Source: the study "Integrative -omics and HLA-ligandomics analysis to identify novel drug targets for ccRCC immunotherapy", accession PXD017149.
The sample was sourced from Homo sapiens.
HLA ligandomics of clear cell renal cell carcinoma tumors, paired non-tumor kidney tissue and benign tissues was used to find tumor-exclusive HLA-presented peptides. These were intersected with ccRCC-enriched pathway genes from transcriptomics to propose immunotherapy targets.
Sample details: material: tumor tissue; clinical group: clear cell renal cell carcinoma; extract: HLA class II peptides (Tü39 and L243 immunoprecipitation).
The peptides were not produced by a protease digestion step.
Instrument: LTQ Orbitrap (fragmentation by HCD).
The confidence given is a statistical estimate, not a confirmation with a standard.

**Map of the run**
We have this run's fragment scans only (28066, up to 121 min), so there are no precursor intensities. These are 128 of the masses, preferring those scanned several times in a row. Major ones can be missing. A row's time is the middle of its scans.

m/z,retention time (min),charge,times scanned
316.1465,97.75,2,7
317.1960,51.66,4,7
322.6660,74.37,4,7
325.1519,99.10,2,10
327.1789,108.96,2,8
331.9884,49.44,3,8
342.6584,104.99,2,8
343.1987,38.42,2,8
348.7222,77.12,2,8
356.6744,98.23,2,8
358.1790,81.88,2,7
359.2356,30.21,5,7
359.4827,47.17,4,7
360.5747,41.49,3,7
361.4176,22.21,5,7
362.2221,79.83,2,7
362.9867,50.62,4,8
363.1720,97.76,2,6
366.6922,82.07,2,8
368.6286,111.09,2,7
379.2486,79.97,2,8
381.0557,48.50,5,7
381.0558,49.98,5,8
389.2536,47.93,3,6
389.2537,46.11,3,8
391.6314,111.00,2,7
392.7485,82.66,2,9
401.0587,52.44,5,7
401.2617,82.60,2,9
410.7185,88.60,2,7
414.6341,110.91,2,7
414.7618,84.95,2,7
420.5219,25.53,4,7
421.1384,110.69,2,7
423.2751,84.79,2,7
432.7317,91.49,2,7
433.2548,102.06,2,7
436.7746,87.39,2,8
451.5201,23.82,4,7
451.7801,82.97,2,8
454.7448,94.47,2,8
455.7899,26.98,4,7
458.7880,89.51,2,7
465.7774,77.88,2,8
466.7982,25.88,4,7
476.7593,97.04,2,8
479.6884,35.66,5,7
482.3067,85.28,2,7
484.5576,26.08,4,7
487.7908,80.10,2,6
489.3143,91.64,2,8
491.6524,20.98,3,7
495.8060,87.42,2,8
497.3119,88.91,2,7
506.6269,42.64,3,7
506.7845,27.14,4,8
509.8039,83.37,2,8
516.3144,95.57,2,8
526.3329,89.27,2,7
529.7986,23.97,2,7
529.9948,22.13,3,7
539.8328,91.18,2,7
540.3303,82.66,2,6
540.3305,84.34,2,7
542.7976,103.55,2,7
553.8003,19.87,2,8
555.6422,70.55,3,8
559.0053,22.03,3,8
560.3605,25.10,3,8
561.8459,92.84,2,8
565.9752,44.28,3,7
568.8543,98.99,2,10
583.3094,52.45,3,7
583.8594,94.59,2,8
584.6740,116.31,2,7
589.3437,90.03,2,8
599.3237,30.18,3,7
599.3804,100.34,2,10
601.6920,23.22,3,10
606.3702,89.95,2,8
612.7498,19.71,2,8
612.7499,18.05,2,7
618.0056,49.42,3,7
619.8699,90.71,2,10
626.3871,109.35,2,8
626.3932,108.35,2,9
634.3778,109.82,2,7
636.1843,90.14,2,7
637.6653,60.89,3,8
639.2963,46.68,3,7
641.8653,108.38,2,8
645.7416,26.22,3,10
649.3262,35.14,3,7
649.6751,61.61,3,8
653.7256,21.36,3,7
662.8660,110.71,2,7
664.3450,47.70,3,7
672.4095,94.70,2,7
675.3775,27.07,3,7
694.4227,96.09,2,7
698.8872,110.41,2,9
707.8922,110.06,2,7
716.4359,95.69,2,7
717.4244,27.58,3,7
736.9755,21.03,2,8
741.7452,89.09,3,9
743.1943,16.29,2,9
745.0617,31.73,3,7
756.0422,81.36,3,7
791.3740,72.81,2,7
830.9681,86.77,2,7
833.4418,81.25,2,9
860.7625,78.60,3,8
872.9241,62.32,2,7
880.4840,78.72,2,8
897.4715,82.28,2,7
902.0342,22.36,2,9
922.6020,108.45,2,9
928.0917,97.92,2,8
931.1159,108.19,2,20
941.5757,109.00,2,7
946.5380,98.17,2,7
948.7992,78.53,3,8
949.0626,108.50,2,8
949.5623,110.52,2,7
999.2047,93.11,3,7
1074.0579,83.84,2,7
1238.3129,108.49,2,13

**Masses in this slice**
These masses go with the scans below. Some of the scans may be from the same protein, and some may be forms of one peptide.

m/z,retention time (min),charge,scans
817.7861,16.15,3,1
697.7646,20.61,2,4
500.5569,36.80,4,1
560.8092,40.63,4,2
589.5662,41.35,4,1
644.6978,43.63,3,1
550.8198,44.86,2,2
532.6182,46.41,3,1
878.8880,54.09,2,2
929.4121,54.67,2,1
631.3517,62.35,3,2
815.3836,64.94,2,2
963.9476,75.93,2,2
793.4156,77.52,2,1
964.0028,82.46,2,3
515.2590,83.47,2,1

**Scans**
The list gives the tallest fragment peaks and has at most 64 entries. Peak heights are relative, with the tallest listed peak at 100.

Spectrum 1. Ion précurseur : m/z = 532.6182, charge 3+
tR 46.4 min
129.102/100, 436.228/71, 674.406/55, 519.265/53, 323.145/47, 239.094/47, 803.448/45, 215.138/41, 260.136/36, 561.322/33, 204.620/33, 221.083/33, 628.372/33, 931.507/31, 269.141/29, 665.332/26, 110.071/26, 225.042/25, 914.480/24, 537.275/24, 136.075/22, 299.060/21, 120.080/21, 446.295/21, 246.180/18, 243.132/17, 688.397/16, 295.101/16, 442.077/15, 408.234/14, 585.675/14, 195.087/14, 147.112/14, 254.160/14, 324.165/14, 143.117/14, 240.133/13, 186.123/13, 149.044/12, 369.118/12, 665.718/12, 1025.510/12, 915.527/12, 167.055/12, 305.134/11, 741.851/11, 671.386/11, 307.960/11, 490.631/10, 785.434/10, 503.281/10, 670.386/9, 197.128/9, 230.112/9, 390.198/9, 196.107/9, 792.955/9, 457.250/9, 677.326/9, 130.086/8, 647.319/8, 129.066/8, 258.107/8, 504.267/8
Peptide candidates:
  HGQITQQELDTVVK	99%
Fragment assignments: 110.071 = Imm-H, 129.102 = y1-H2O, 130.086 = y1-NH3, 147.112 = y1, 195.087 = b2, 215.138 = y4-NH3^2, 230.112 = int TQ, 243.132 = int EL, 246.180 = y2, 258.107 = int QE, 260.136 = b5-H2O^2, 269.141 = b5^2, 305.134 = b3-H2O, 323.145 = b3, 324.165 = b6-H2O^2, 408.234 = a4, 436.228 = b4, 446.295 = y4, 457.250 = y8-H2O^2, 519.265 = b5-H2O, 537.275 = b5, 561.322 = y5, 647.319 = b6-H2O, 665.332 = b6, 674.406 = y6, 785.434 = y7-H2O, 803.448 = y7, 914.480 = y8-NH3, 931.507 = y8

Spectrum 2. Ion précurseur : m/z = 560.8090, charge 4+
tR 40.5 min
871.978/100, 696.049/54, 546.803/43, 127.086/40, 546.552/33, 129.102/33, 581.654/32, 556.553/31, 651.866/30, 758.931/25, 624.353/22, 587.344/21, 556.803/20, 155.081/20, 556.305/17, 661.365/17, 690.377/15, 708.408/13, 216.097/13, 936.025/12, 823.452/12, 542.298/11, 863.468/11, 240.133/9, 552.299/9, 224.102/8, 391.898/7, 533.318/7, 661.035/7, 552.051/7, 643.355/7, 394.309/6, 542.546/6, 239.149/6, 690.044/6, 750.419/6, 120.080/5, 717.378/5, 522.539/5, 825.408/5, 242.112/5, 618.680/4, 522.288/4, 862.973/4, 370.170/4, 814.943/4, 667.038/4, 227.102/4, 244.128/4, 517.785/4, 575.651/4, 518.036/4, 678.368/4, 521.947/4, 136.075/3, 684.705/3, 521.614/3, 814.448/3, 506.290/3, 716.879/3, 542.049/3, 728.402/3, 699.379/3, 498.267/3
Peptide candidates:
  GPSQKPETIELRTFQRKPQ	99%
Fragment assignments: 120.080 = Imm-F, 127.086 = a2, 155.081 = b2, 216.097 = int SQ, 224.102 = b3-H2O, 227.102 = y2-NH3, 242.112 = b3, 244.128 = y2, 370.170 = b4, 391.898 = y9^3, 498.267 = b5, 506.290 = y12^3, 522.288 = y8-NH3^2, 546.552 = y18^4, 546.803 = y18^4+i, 556.305 = parent-H2O^4, 556.553 = parent-NH3^4, 556.803 = parent-NH3^4+i, 581.654 = y14^3, 587.344 = y9^2, 624.353 = y15^3, 643.355 = y10-NH3^2, 651.866 = y10^2, 667.038 = y16^3, 696.049 = y17^3, 708.408 = y11^2, 728.402 = y18^3, 750.419 = y12-NH3^2, 758.931 = y12^2, 814.448 = y13-H2O^2, 814.943 = y13-NH3^2, 823.452 = y13^2, 825.408 = b8, 862.973 = y14-H2O^2, 863.468 = y14-NH3^2, 871.978 = y14^2, 936.025 = y15^2

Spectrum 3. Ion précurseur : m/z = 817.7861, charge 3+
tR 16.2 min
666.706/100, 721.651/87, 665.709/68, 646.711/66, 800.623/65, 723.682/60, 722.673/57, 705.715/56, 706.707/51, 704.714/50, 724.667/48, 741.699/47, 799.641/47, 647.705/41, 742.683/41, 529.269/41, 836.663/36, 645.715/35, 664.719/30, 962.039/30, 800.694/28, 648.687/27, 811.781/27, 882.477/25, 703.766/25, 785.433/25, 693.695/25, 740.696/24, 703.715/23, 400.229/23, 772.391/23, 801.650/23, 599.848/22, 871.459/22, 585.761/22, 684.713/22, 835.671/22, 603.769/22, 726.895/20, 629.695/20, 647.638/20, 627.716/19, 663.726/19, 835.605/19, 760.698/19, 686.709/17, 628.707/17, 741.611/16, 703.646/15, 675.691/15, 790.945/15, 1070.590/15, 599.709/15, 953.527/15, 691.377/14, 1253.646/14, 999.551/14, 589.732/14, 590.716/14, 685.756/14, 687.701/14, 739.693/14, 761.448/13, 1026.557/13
Peptide candidates:
  PKRKAEGDAKGDKAKVKDEPQR	90%
Fragment assignments: 400.229 = y3, 529.269 = y4, 599.848 = y10^2, 691.377 = b13^2, 726.895 = b14^2, 772.391 = y6, 785.433 = y14^2, 790.945 = b15^2, 811.781 = parent-H2O^3, 871.459 = y7, 882.477 = b8, 962.039 = b18^2, 999.551 = y8, 1026.557 = b19^2, 1070.590 = y9, 1253.646 = b12

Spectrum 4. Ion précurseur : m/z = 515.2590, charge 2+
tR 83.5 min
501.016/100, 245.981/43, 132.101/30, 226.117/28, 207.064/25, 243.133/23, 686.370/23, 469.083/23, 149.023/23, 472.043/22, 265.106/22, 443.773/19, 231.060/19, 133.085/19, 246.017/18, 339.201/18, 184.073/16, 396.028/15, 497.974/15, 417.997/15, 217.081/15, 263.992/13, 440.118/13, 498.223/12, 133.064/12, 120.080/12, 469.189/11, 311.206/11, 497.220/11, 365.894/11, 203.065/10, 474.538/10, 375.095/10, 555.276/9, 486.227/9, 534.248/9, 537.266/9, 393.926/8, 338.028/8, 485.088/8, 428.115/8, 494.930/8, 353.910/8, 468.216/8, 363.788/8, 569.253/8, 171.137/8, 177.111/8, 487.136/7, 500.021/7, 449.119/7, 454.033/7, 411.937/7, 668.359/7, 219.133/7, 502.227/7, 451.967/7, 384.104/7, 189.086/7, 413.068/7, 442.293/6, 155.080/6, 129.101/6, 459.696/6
Peptide candidates:
  DDLPGALSEL	85%
  none of these	15%
Fragment assignments: 132.101 = y1, 203.065 = a2, 231.060 = b2, 243.133 = y2-H2O, 498.223 = b5, 569.253 = b6, 668.359 = y7-H2O, 686.370 = y7

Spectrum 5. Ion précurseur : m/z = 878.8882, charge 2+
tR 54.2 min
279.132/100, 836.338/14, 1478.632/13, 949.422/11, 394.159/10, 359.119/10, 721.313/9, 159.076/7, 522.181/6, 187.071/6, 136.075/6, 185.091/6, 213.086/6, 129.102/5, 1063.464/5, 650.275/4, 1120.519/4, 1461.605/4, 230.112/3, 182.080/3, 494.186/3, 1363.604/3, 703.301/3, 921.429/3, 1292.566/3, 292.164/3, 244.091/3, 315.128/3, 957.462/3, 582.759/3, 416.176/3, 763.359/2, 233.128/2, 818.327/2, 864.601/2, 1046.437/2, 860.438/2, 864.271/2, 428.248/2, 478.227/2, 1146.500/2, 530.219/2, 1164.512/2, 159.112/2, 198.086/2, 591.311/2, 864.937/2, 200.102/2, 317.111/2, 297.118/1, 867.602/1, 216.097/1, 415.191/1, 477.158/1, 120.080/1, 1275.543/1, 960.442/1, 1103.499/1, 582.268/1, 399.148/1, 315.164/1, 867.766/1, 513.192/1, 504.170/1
Peptide candidates:
  DAGDYKADINTQADPY	99%
Fragment assignments: 136.075 = Imm-Y, 159.076 = a2, 182.080 = y1, 185.091 = int DP-CO, 187.071 = b2, 200.102 = int QA, 213.086 = int DP, 216.097 = a3, 230.112 = int TQ, 244.091 = b3, 279.132 = y2, 292.164 = int YK, 315.128 = int QAD, 315.164 = int KAD, 359.119 = b4, 394.159 = y3, 415.191 = int NTQA, 416.176 = int TQAD, 428.248 = int KADI, 478.227 = int DYKA, 494.186 = a5, 504.170 = b5-H2O, 522.181 = b5, 582.759 = b11^2, 650.275 = b6, 703.301 = b7-H2O, 721.313 = b7, 818.327 = b8-H2O, 836.338 = b8, 921.429 = y8, 949.422 = b9, 1046.437 = b10-NH3, 1063.464 = b10, 1146.500 = b11-H2O, 1164.512 = b11, 1275.543 = b12-NH3, 1292.566 = b12, 1363.604 = b13, 1461.605 = b14-NH3, 1478.632 = b14

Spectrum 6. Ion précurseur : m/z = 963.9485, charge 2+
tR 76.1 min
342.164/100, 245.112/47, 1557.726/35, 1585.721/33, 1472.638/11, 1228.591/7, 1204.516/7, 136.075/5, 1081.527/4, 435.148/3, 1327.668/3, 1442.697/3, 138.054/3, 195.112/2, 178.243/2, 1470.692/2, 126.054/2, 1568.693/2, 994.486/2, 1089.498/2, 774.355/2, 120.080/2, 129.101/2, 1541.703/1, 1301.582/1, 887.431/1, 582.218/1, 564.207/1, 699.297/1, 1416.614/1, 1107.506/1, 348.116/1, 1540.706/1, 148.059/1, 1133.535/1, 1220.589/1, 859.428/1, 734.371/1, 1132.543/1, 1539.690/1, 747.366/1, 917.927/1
Peptide candidates:
  DSYSFVFSRDPNGLPPE	99%
Fragment assignments: 120.080 = Imm-F, 136.075 = Imm-Y, 148.059 = y1, 195.112 = int PP, 245.112 = y2, 342.164 = y3, 348.116 = b3-H2O, 435.148 = b4-H2O, 582.218 = b5-H2O, 699.297 = b6, 994.486 = y9, 1081.527 = y10, 1089.498 = b9, 1204.516 = b10, 1228.591 = y11, 1301.582 = b11, 1327.668 = y12, 1472.638 = b13, 1557.726 = a14, 1568.693 = b14-NH3, 1585.721 = b14

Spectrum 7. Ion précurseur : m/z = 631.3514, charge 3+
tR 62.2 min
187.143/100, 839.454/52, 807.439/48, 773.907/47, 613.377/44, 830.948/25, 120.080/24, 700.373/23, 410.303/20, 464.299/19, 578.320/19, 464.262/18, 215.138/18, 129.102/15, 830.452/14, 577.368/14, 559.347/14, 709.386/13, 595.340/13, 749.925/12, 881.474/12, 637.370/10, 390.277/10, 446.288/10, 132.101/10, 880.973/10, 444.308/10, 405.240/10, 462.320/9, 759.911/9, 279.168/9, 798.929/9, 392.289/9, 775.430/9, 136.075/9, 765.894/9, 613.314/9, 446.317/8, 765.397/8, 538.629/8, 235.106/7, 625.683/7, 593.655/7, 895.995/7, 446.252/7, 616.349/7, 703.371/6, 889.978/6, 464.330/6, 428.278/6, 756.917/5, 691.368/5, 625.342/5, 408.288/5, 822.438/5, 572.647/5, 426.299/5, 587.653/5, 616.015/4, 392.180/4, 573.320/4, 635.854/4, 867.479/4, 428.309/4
Peptide candidates:
  TIELRTFQRKPQDFL	99%
Fragment assignments: 120.080 = Imm-F, 132.101 = y1, 187.143 = a2, 215.138 = b2, 279.168 = y2, 573.320 = b9^2, 625.342 = parent-H2O^3, 625.683 = parent-H2O^3+i, 637.370 = b10^2, 709.386 = y11-H2O^2, 749.925 = b12^2, 798.929 = b13-NH3^2, 807.439 = b13^2, 830.452 = y13-H2O^2, 830.948 = y13-NH3^2, 839.454 = y13^2, 880.973 = b14^2, 881.474 = b14^2+i, 895.995 = y14^2

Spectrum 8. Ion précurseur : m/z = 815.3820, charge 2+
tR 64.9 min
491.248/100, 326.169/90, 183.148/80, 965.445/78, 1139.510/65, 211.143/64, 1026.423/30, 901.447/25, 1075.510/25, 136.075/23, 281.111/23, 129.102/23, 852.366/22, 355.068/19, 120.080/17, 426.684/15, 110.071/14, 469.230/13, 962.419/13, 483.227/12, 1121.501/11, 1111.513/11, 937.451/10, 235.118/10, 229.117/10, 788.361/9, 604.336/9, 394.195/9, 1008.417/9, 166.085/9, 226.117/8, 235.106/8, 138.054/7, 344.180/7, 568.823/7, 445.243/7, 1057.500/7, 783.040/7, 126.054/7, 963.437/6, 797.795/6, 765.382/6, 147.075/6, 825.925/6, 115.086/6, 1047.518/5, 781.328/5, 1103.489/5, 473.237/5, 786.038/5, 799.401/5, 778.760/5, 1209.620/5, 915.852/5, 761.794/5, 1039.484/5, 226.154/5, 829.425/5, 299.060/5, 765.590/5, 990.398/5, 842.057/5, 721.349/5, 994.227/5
Peptide candidates:
  SSPPQM[Oxidation]HSSAIPLDF	90%
Fragment assignments: 110.071 = Imm-H, 120.080 = Imm-F, 147.075 = a2, 166.085 = y1, 281.111 = y2, 326.169 = int PLD, 394.195 = y3, 473.237 = y4-H2O, 491.248 = y4, 604.336 = y5, 781.328 = b7, 1008.417 = b10-H2O, 1026.423 = b10, 1075.510 = b11-CH4SO, 1111.513 = a11, 1121.501 = b11-H2O, 1139.510 = b11

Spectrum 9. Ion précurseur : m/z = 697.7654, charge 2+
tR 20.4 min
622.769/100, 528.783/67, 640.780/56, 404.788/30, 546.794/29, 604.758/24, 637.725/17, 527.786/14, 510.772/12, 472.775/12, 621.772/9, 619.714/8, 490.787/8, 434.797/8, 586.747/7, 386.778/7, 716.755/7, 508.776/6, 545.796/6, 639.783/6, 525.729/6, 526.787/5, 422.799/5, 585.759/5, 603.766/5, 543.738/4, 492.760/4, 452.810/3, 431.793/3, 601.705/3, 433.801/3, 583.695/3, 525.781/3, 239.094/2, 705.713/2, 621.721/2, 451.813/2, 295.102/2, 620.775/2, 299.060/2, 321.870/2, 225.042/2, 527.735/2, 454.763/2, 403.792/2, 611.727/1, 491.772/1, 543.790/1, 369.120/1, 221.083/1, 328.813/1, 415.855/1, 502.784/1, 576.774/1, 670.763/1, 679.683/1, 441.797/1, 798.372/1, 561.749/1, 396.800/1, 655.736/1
Peptide candidates: not identified

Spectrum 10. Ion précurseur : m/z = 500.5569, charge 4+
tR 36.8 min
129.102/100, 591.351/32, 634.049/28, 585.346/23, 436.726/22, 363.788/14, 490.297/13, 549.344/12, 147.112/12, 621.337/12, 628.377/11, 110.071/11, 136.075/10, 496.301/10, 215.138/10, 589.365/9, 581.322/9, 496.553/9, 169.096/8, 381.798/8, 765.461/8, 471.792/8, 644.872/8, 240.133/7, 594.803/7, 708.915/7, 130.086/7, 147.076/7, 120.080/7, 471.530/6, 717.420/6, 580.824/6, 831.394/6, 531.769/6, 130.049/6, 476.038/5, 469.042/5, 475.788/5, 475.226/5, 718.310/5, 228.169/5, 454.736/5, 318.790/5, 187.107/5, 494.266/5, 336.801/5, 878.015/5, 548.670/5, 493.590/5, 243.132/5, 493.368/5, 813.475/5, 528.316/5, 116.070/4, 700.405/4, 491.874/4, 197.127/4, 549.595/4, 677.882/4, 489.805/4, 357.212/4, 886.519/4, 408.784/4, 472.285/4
Peptide candidates:
  VKELIKKWEKQVSQKK	99%
Fragment assignments: 129.102 = y1-H2O, 130.086 = y1-NH3, 147.112 = y1, 197.127 = y5^3, 228.169 = b2, 357.212 = b3, 472.285 = y4-H2O, 475.788 = y15^4, 476.038 = y15^4+i, 490.297 = y4, 496.301 = parent-NH3^4, 496.553 = parent-NH3^4+i, 580.824 = y9^2, 589.365 = y5, 591.351 = y14^3, 634.049 = y15^3, 644.872 = y10^2, 700.405 = y6-NH3, 708.915 = y11^2, 717.420 = y6, 765.461 = y12^2, 813.475 = y13-NH3^2, 878.015 = y14-NH3^2, 886.519 = y14^2

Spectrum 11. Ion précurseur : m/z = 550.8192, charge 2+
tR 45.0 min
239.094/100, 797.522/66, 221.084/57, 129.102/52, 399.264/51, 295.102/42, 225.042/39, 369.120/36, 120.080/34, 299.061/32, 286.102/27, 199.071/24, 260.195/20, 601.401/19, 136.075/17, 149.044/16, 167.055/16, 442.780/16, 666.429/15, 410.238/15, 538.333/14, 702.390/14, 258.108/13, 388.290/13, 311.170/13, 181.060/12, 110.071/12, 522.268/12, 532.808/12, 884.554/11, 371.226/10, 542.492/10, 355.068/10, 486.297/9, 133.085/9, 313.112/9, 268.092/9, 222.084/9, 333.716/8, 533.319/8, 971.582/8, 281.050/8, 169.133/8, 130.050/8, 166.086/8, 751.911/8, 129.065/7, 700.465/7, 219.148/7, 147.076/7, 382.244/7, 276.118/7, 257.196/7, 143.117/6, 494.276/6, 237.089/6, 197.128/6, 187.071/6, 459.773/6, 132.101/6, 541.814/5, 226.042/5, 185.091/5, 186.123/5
Peptide candidates:
  [Acetyl]-SSSPVNVKKL	99%
Fragment assignments: 130.050 = b1, 132.101 = y1, 199.071 = b2-H2O, 260.195 = y2, 276.118 = a3, 286.102 = b3-H2O, 311.170 = int PVN, 388.290 = y3, 399.264 = y7^2, 410.238 = int PVNV, 442.780 = y8^2, 486.297 = y9^2, 538.333 = int PVNVK, 541.814 = parent-H2O^2, 601.401 = y5, 666.429 = int PVNVKK, 700.465 = y6, 797.522 = y7, 884.554 = y8, 971.582 = y9

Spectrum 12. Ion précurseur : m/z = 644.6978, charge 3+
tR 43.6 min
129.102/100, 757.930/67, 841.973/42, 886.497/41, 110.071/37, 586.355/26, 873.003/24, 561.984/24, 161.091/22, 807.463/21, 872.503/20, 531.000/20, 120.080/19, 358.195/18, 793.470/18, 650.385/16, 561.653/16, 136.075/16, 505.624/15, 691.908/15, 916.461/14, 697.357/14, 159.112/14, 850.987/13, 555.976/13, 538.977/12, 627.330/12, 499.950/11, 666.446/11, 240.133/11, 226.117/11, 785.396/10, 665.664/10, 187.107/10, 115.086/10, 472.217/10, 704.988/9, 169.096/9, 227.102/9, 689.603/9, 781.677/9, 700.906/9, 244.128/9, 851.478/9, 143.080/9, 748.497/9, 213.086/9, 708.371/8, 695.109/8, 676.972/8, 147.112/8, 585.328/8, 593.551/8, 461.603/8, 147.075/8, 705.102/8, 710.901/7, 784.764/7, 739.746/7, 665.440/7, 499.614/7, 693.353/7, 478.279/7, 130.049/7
Peptide candidates:
  RKKRNFILDQTNVSAAA	90%
Fragment assignments: 120.080 = Imm-F, 143.080 = y2-H2O, 161.091 = y2, 586.355 = b9^2, 650.385 = b10^2, 691.908 = b11-H2O^2, 700.906 = b11^2, 757.930 = b12^2, 807.463 = b13^2, 841.973 = b14-H2O^2, 850.987 = b14^2, 886.497 = b15^2

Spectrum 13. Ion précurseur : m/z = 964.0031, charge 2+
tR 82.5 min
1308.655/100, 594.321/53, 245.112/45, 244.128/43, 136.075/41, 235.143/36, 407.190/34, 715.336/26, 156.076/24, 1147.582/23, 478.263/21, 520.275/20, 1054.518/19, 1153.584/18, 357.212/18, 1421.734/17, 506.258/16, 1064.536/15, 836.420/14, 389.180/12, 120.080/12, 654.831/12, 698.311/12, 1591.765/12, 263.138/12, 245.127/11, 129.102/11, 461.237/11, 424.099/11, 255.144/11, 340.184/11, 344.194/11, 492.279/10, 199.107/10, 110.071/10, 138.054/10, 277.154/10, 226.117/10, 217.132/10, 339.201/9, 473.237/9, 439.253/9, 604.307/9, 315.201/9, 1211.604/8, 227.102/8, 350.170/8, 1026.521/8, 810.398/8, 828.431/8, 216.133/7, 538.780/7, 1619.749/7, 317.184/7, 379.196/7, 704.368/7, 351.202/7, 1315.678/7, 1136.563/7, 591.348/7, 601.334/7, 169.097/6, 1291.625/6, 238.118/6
Peptide candidates:
  YVSGVLPFVENQPELVH	99%
Fragment assignments: 110.071 = Imm-H, 120.080 = Imm-F, 136.075 = Imm-Y, 156.076 = y1, 199.107 = int PE-CO, 226.117 = int QP, 227.102 = int PE, 235.143 = a2, 244.128 = int VSG, 245.127 = b2-H2O, 255.144 = y2, 263.138 = b2, 340.184 = int PEL, 344.194 = int PFV, 350.170 = b3, 357.212 = int SGVL, 379.196 = a4, 389.180 = b4-H2O, 407.190 = b4, 439.253 = int PELV, 473.237 = int PFVE, 478.263 = a5, 506.258 = b5, 594.321 = y5, 601.334 = b6-H2O, 654.831 = y11^2, 704.368 = y6-H2O, 715.336 = int PFVENQ, 836.420 = y7, 1064.536 = y9, 1211.604 = y10, 1291.625 = y11-NH3, 1308.655 = y11, 1421.734 = y12

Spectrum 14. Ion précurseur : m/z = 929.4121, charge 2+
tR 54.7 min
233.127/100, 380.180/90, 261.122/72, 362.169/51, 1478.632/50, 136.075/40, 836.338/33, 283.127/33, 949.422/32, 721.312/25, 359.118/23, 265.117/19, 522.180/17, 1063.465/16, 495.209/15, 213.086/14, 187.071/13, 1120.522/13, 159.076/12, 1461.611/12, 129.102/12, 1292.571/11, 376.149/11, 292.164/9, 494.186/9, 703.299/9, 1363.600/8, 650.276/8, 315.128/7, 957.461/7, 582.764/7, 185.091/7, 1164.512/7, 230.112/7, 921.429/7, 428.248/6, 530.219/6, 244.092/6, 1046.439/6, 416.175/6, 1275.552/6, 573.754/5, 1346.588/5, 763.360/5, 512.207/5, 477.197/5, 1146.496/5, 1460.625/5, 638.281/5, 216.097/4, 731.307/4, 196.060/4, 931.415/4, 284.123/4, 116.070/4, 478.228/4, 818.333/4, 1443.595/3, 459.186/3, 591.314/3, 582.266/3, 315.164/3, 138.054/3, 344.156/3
Compared with scan 5, the neutral mass is about 101.05 Da heavier. Recurring here: scan 5's b8, b9, b10, b11, b11^2, b12, b13 and b14. Moved by the same mass: scan 5's y1 to 283.127 (y2 here), y2 to 380.180 (y3 here), y3 to 495.209 (y4 here).
Peptide candidates:
  DAGDYKADINTQADPYT	99%
Fragment assignments: 136.075 = Imm-Y, 159.076 = a2, 185.091 = int DP-CO, 187.071 = b2, 213.086 = int DP, 216.097 = a3, 230.112 = int TQ, 233.127 = int PY-CO, 244.092 = b3, 261.122 = int PY, 265.117 = y2-H2O, 283.127 = y2, 284.123 = int ADP, 292.164 = int YK, 315.128 = int QAD, 315.164 = int KAD, 344.156 = int NTQ, 359.118 = b4, 362.169 = y3-H2O, 376.149 = int DPY, 380.180 = y3, 416.175 = int TQAD, 428.248 = int KADI, 477.197 = y4-H2O, 478.228 = int DYKA, 494.186 = a5, 495.209 = y4, 522.180 = b5, 573.754 = b11-H2O^2, 582.764 = b11^2, 638.281 = b12-NH3^2, 650.276 = b6, 703.299 = b7-H2O, 721.312 = b7, 731.307 = b14-NH3^2, 818.333 = b8-H2O, 836.338 = b8, 921.429 = a9, 931.415 = b9-H2O, 949.422 = b9, 1046.439 = b10-NH3, 1063.465 = b10, 1146.496 = b11-H2O, 1164.512 = b11, 1275.552 = b12-NH3, 1292.571 = b12, 1346.588 = b13-NH3, 1363.600 = b13, 1460.625 = b14-H2O, 1461.611 = b14-NH3, 1478.632 = b14

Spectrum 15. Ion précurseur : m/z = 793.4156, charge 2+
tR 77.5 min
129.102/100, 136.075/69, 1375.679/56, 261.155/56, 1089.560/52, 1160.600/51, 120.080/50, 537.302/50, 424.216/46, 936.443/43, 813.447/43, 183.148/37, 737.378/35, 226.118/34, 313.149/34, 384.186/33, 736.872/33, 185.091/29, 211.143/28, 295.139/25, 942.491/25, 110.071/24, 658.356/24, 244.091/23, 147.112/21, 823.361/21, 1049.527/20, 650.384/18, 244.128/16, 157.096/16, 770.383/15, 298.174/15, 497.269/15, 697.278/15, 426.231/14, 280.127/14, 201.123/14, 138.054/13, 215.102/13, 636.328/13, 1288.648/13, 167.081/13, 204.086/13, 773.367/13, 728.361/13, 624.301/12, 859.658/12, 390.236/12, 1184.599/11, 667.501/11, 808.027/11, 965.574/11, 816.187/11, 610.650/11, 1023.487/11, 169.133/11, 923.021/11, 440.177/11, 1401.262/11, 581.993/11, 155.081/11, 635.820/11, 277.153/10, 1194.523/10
Peptide candidates:
  LPSQAFEYILYNK	99%
Fragment assignments: 120.080 = Imm-F, 129.102 = y1-H2O, 136.075 = Imm-Y, 147.112 = y1, 157.096 = int PS-CO, 167.081 = int PS-H2O, 183.148 = a2, 185.091 = int PS, 211.143 = b2, 244.128 = y2-NH3, 261.155 = y2, 277.153 = int YI, 295.139 = int PSQ-H2O, 298.174 = b3, 313.149 = int PSQ, 384.186 = int PSQA, 390.236 = int YIL, 424.216 = y3, 426.231 = b4, 440.177 = int FEY, 497.269 = b5, 537.302 = y4, 635.820 = y10-H2O^2, 650.384 = y5, 728.361 = y12-NH3^2, 736.872 = y12^2, 737.378 = y12^2+i, 813.447 = y6, 936.443 = b8, 942.491 = y7, 1049.527 = b9, 1089.560 = y8, 1160.600 = y9, 1288.648 = y10, 1375.679 = y11

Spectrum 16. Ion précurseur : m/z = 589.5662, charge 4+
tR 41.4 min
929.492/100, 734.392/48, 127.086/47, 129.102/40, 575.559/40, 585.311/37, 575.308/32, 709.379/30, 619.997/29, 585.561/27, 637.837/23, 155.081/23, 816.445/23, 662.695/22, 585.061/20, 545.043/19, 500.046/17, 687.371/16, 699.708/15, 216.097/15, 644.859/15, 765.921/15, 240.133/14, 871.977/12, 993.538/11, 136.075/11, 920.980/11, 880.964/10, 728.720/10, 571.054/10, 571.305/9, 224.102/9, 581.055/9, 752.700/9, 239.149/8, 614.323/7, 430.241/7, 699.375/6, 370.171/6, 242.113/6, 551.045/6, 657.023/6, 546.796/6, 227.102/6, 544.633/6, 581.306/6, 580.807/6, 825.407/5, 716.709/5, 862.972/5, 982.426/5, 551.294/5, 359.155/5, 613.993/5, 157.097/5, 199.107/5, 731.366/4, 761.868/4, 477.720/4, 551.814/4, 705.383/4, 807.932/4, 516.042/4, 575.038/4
Compared with scan 2, this peptide measures about 115.03 Da heavier. The peaks in common include that scan's b2, b3, b4 and b8. Shifted by that mass, divided by the ion's charge: scan 2's y2 to 359.155 (y3 here), y9^2 to 644.859 (y10^2 here), y9^3 to 430.241 (y10^3 here), y10^2 to 709.379 (y11^2 here), y11^2 to 765.921 (y12^2 here).
Peptide candidates:
  GPSQKPETIELRTFQRKPQD	99%
Fragment assignments: 127.086 = a2, 155.081 = b2, 199.107 = int PE-CO, 216.097 = int SQ, 224.102 = b3-H2O, 227.102 = int PE, 242.113 = b3, 359.155 = y3, 370.171 = b4, 430.241 = y10^3, 544.633 = y13^3, 551.045 = y18^4, 551.294 = y18^4+i, 575.308 = y19^4, 575.559 = y19^4+i, 585.061 = parent-H2O^4, 585.311 = parent-NH3^4, 585.561 = parent-NH3^4+i, 619.997 = y15^3, 644.859 = y10^2, 662.695 = y16^3, 705.383 = y17^3, 709.379 = y11^2, 734.392 = y18^3, 765.921 = y12^2, 807.932 = y13-NH3^2, 816.445 = y13^2, 825.407 = b8, 880.964 = y14^2, 920.980 = y15-NH3^2, 929.492 = y15^2, 993.538 = y16^2

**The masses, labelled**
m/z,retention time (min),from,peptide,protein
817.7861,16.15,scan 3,PKRKAEGDAKGDKAKVKDEPQR,HMGN2
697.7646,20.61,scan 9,unassigned,-
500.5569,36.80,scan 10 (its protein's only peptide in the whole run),VKELIKKWEKQVSQKK,CXCL9 (rests on one peptide)
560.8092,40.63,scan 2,GPSQKPETIELRTFQRKPQ,THBS4
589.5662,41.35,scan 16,GPSQKPETIELRTFQRKPQD,THBS4
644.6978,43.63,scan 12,RKKRNFILDQTNVSAAA,HNRNPU
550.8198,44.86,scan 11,[Acetyl]-SSSPVNVKKL,HNRNPU
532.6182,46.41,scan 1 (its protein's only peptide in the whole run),HGQITQQELDTVVK,LMAN1 (rests on one peptide)
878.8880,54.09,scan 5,DAGDYKADINTQADPY,CD84
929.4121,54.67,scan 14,DAGDYKADINTQADPYT,CD84
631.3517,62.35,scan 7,TIELRTFQRKPQDFL,THBS4
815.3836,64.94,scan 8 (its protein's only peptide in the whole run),SSPPQM[Oxidation]HSSAIPLDF,MCM4 (rests on one peptide)
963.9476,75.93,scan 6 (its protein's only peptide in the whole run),DSYSFVFSRDPNGLPPE,RBP4 (rests on one peptide)
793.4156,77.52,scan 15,LPSQAFEYILYNK,CTSH
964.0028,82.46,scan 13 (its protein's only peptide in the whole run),YVSGVLPFVENQPELVH,ANKRD46 (rests on one peptide)
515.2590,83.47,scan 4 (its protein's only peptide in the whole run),DDLPGALSEL,"HBA of Bos taurus (or a close relative), a contaminant (rests on one peptide)"

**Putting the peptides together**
- Scans 2, 7 and 16: 3 peptides of Thrombospondin-4 (THBS4, P35443). These scans cover residues 162-183 of its 961 residues.
- Scans 5 and 14: 2 peptides of SLAM family member 5 (CD84, Q9UIB8). These scans cover residues 103-119 of its 345 residues.
- Scans 11 and 12: 2 peptides of Heterogeneous nuclear ribonucleoprotein U (HNRNPU, Q00839). These scans cover residues 2-11 and 572-588 of its 825 residues.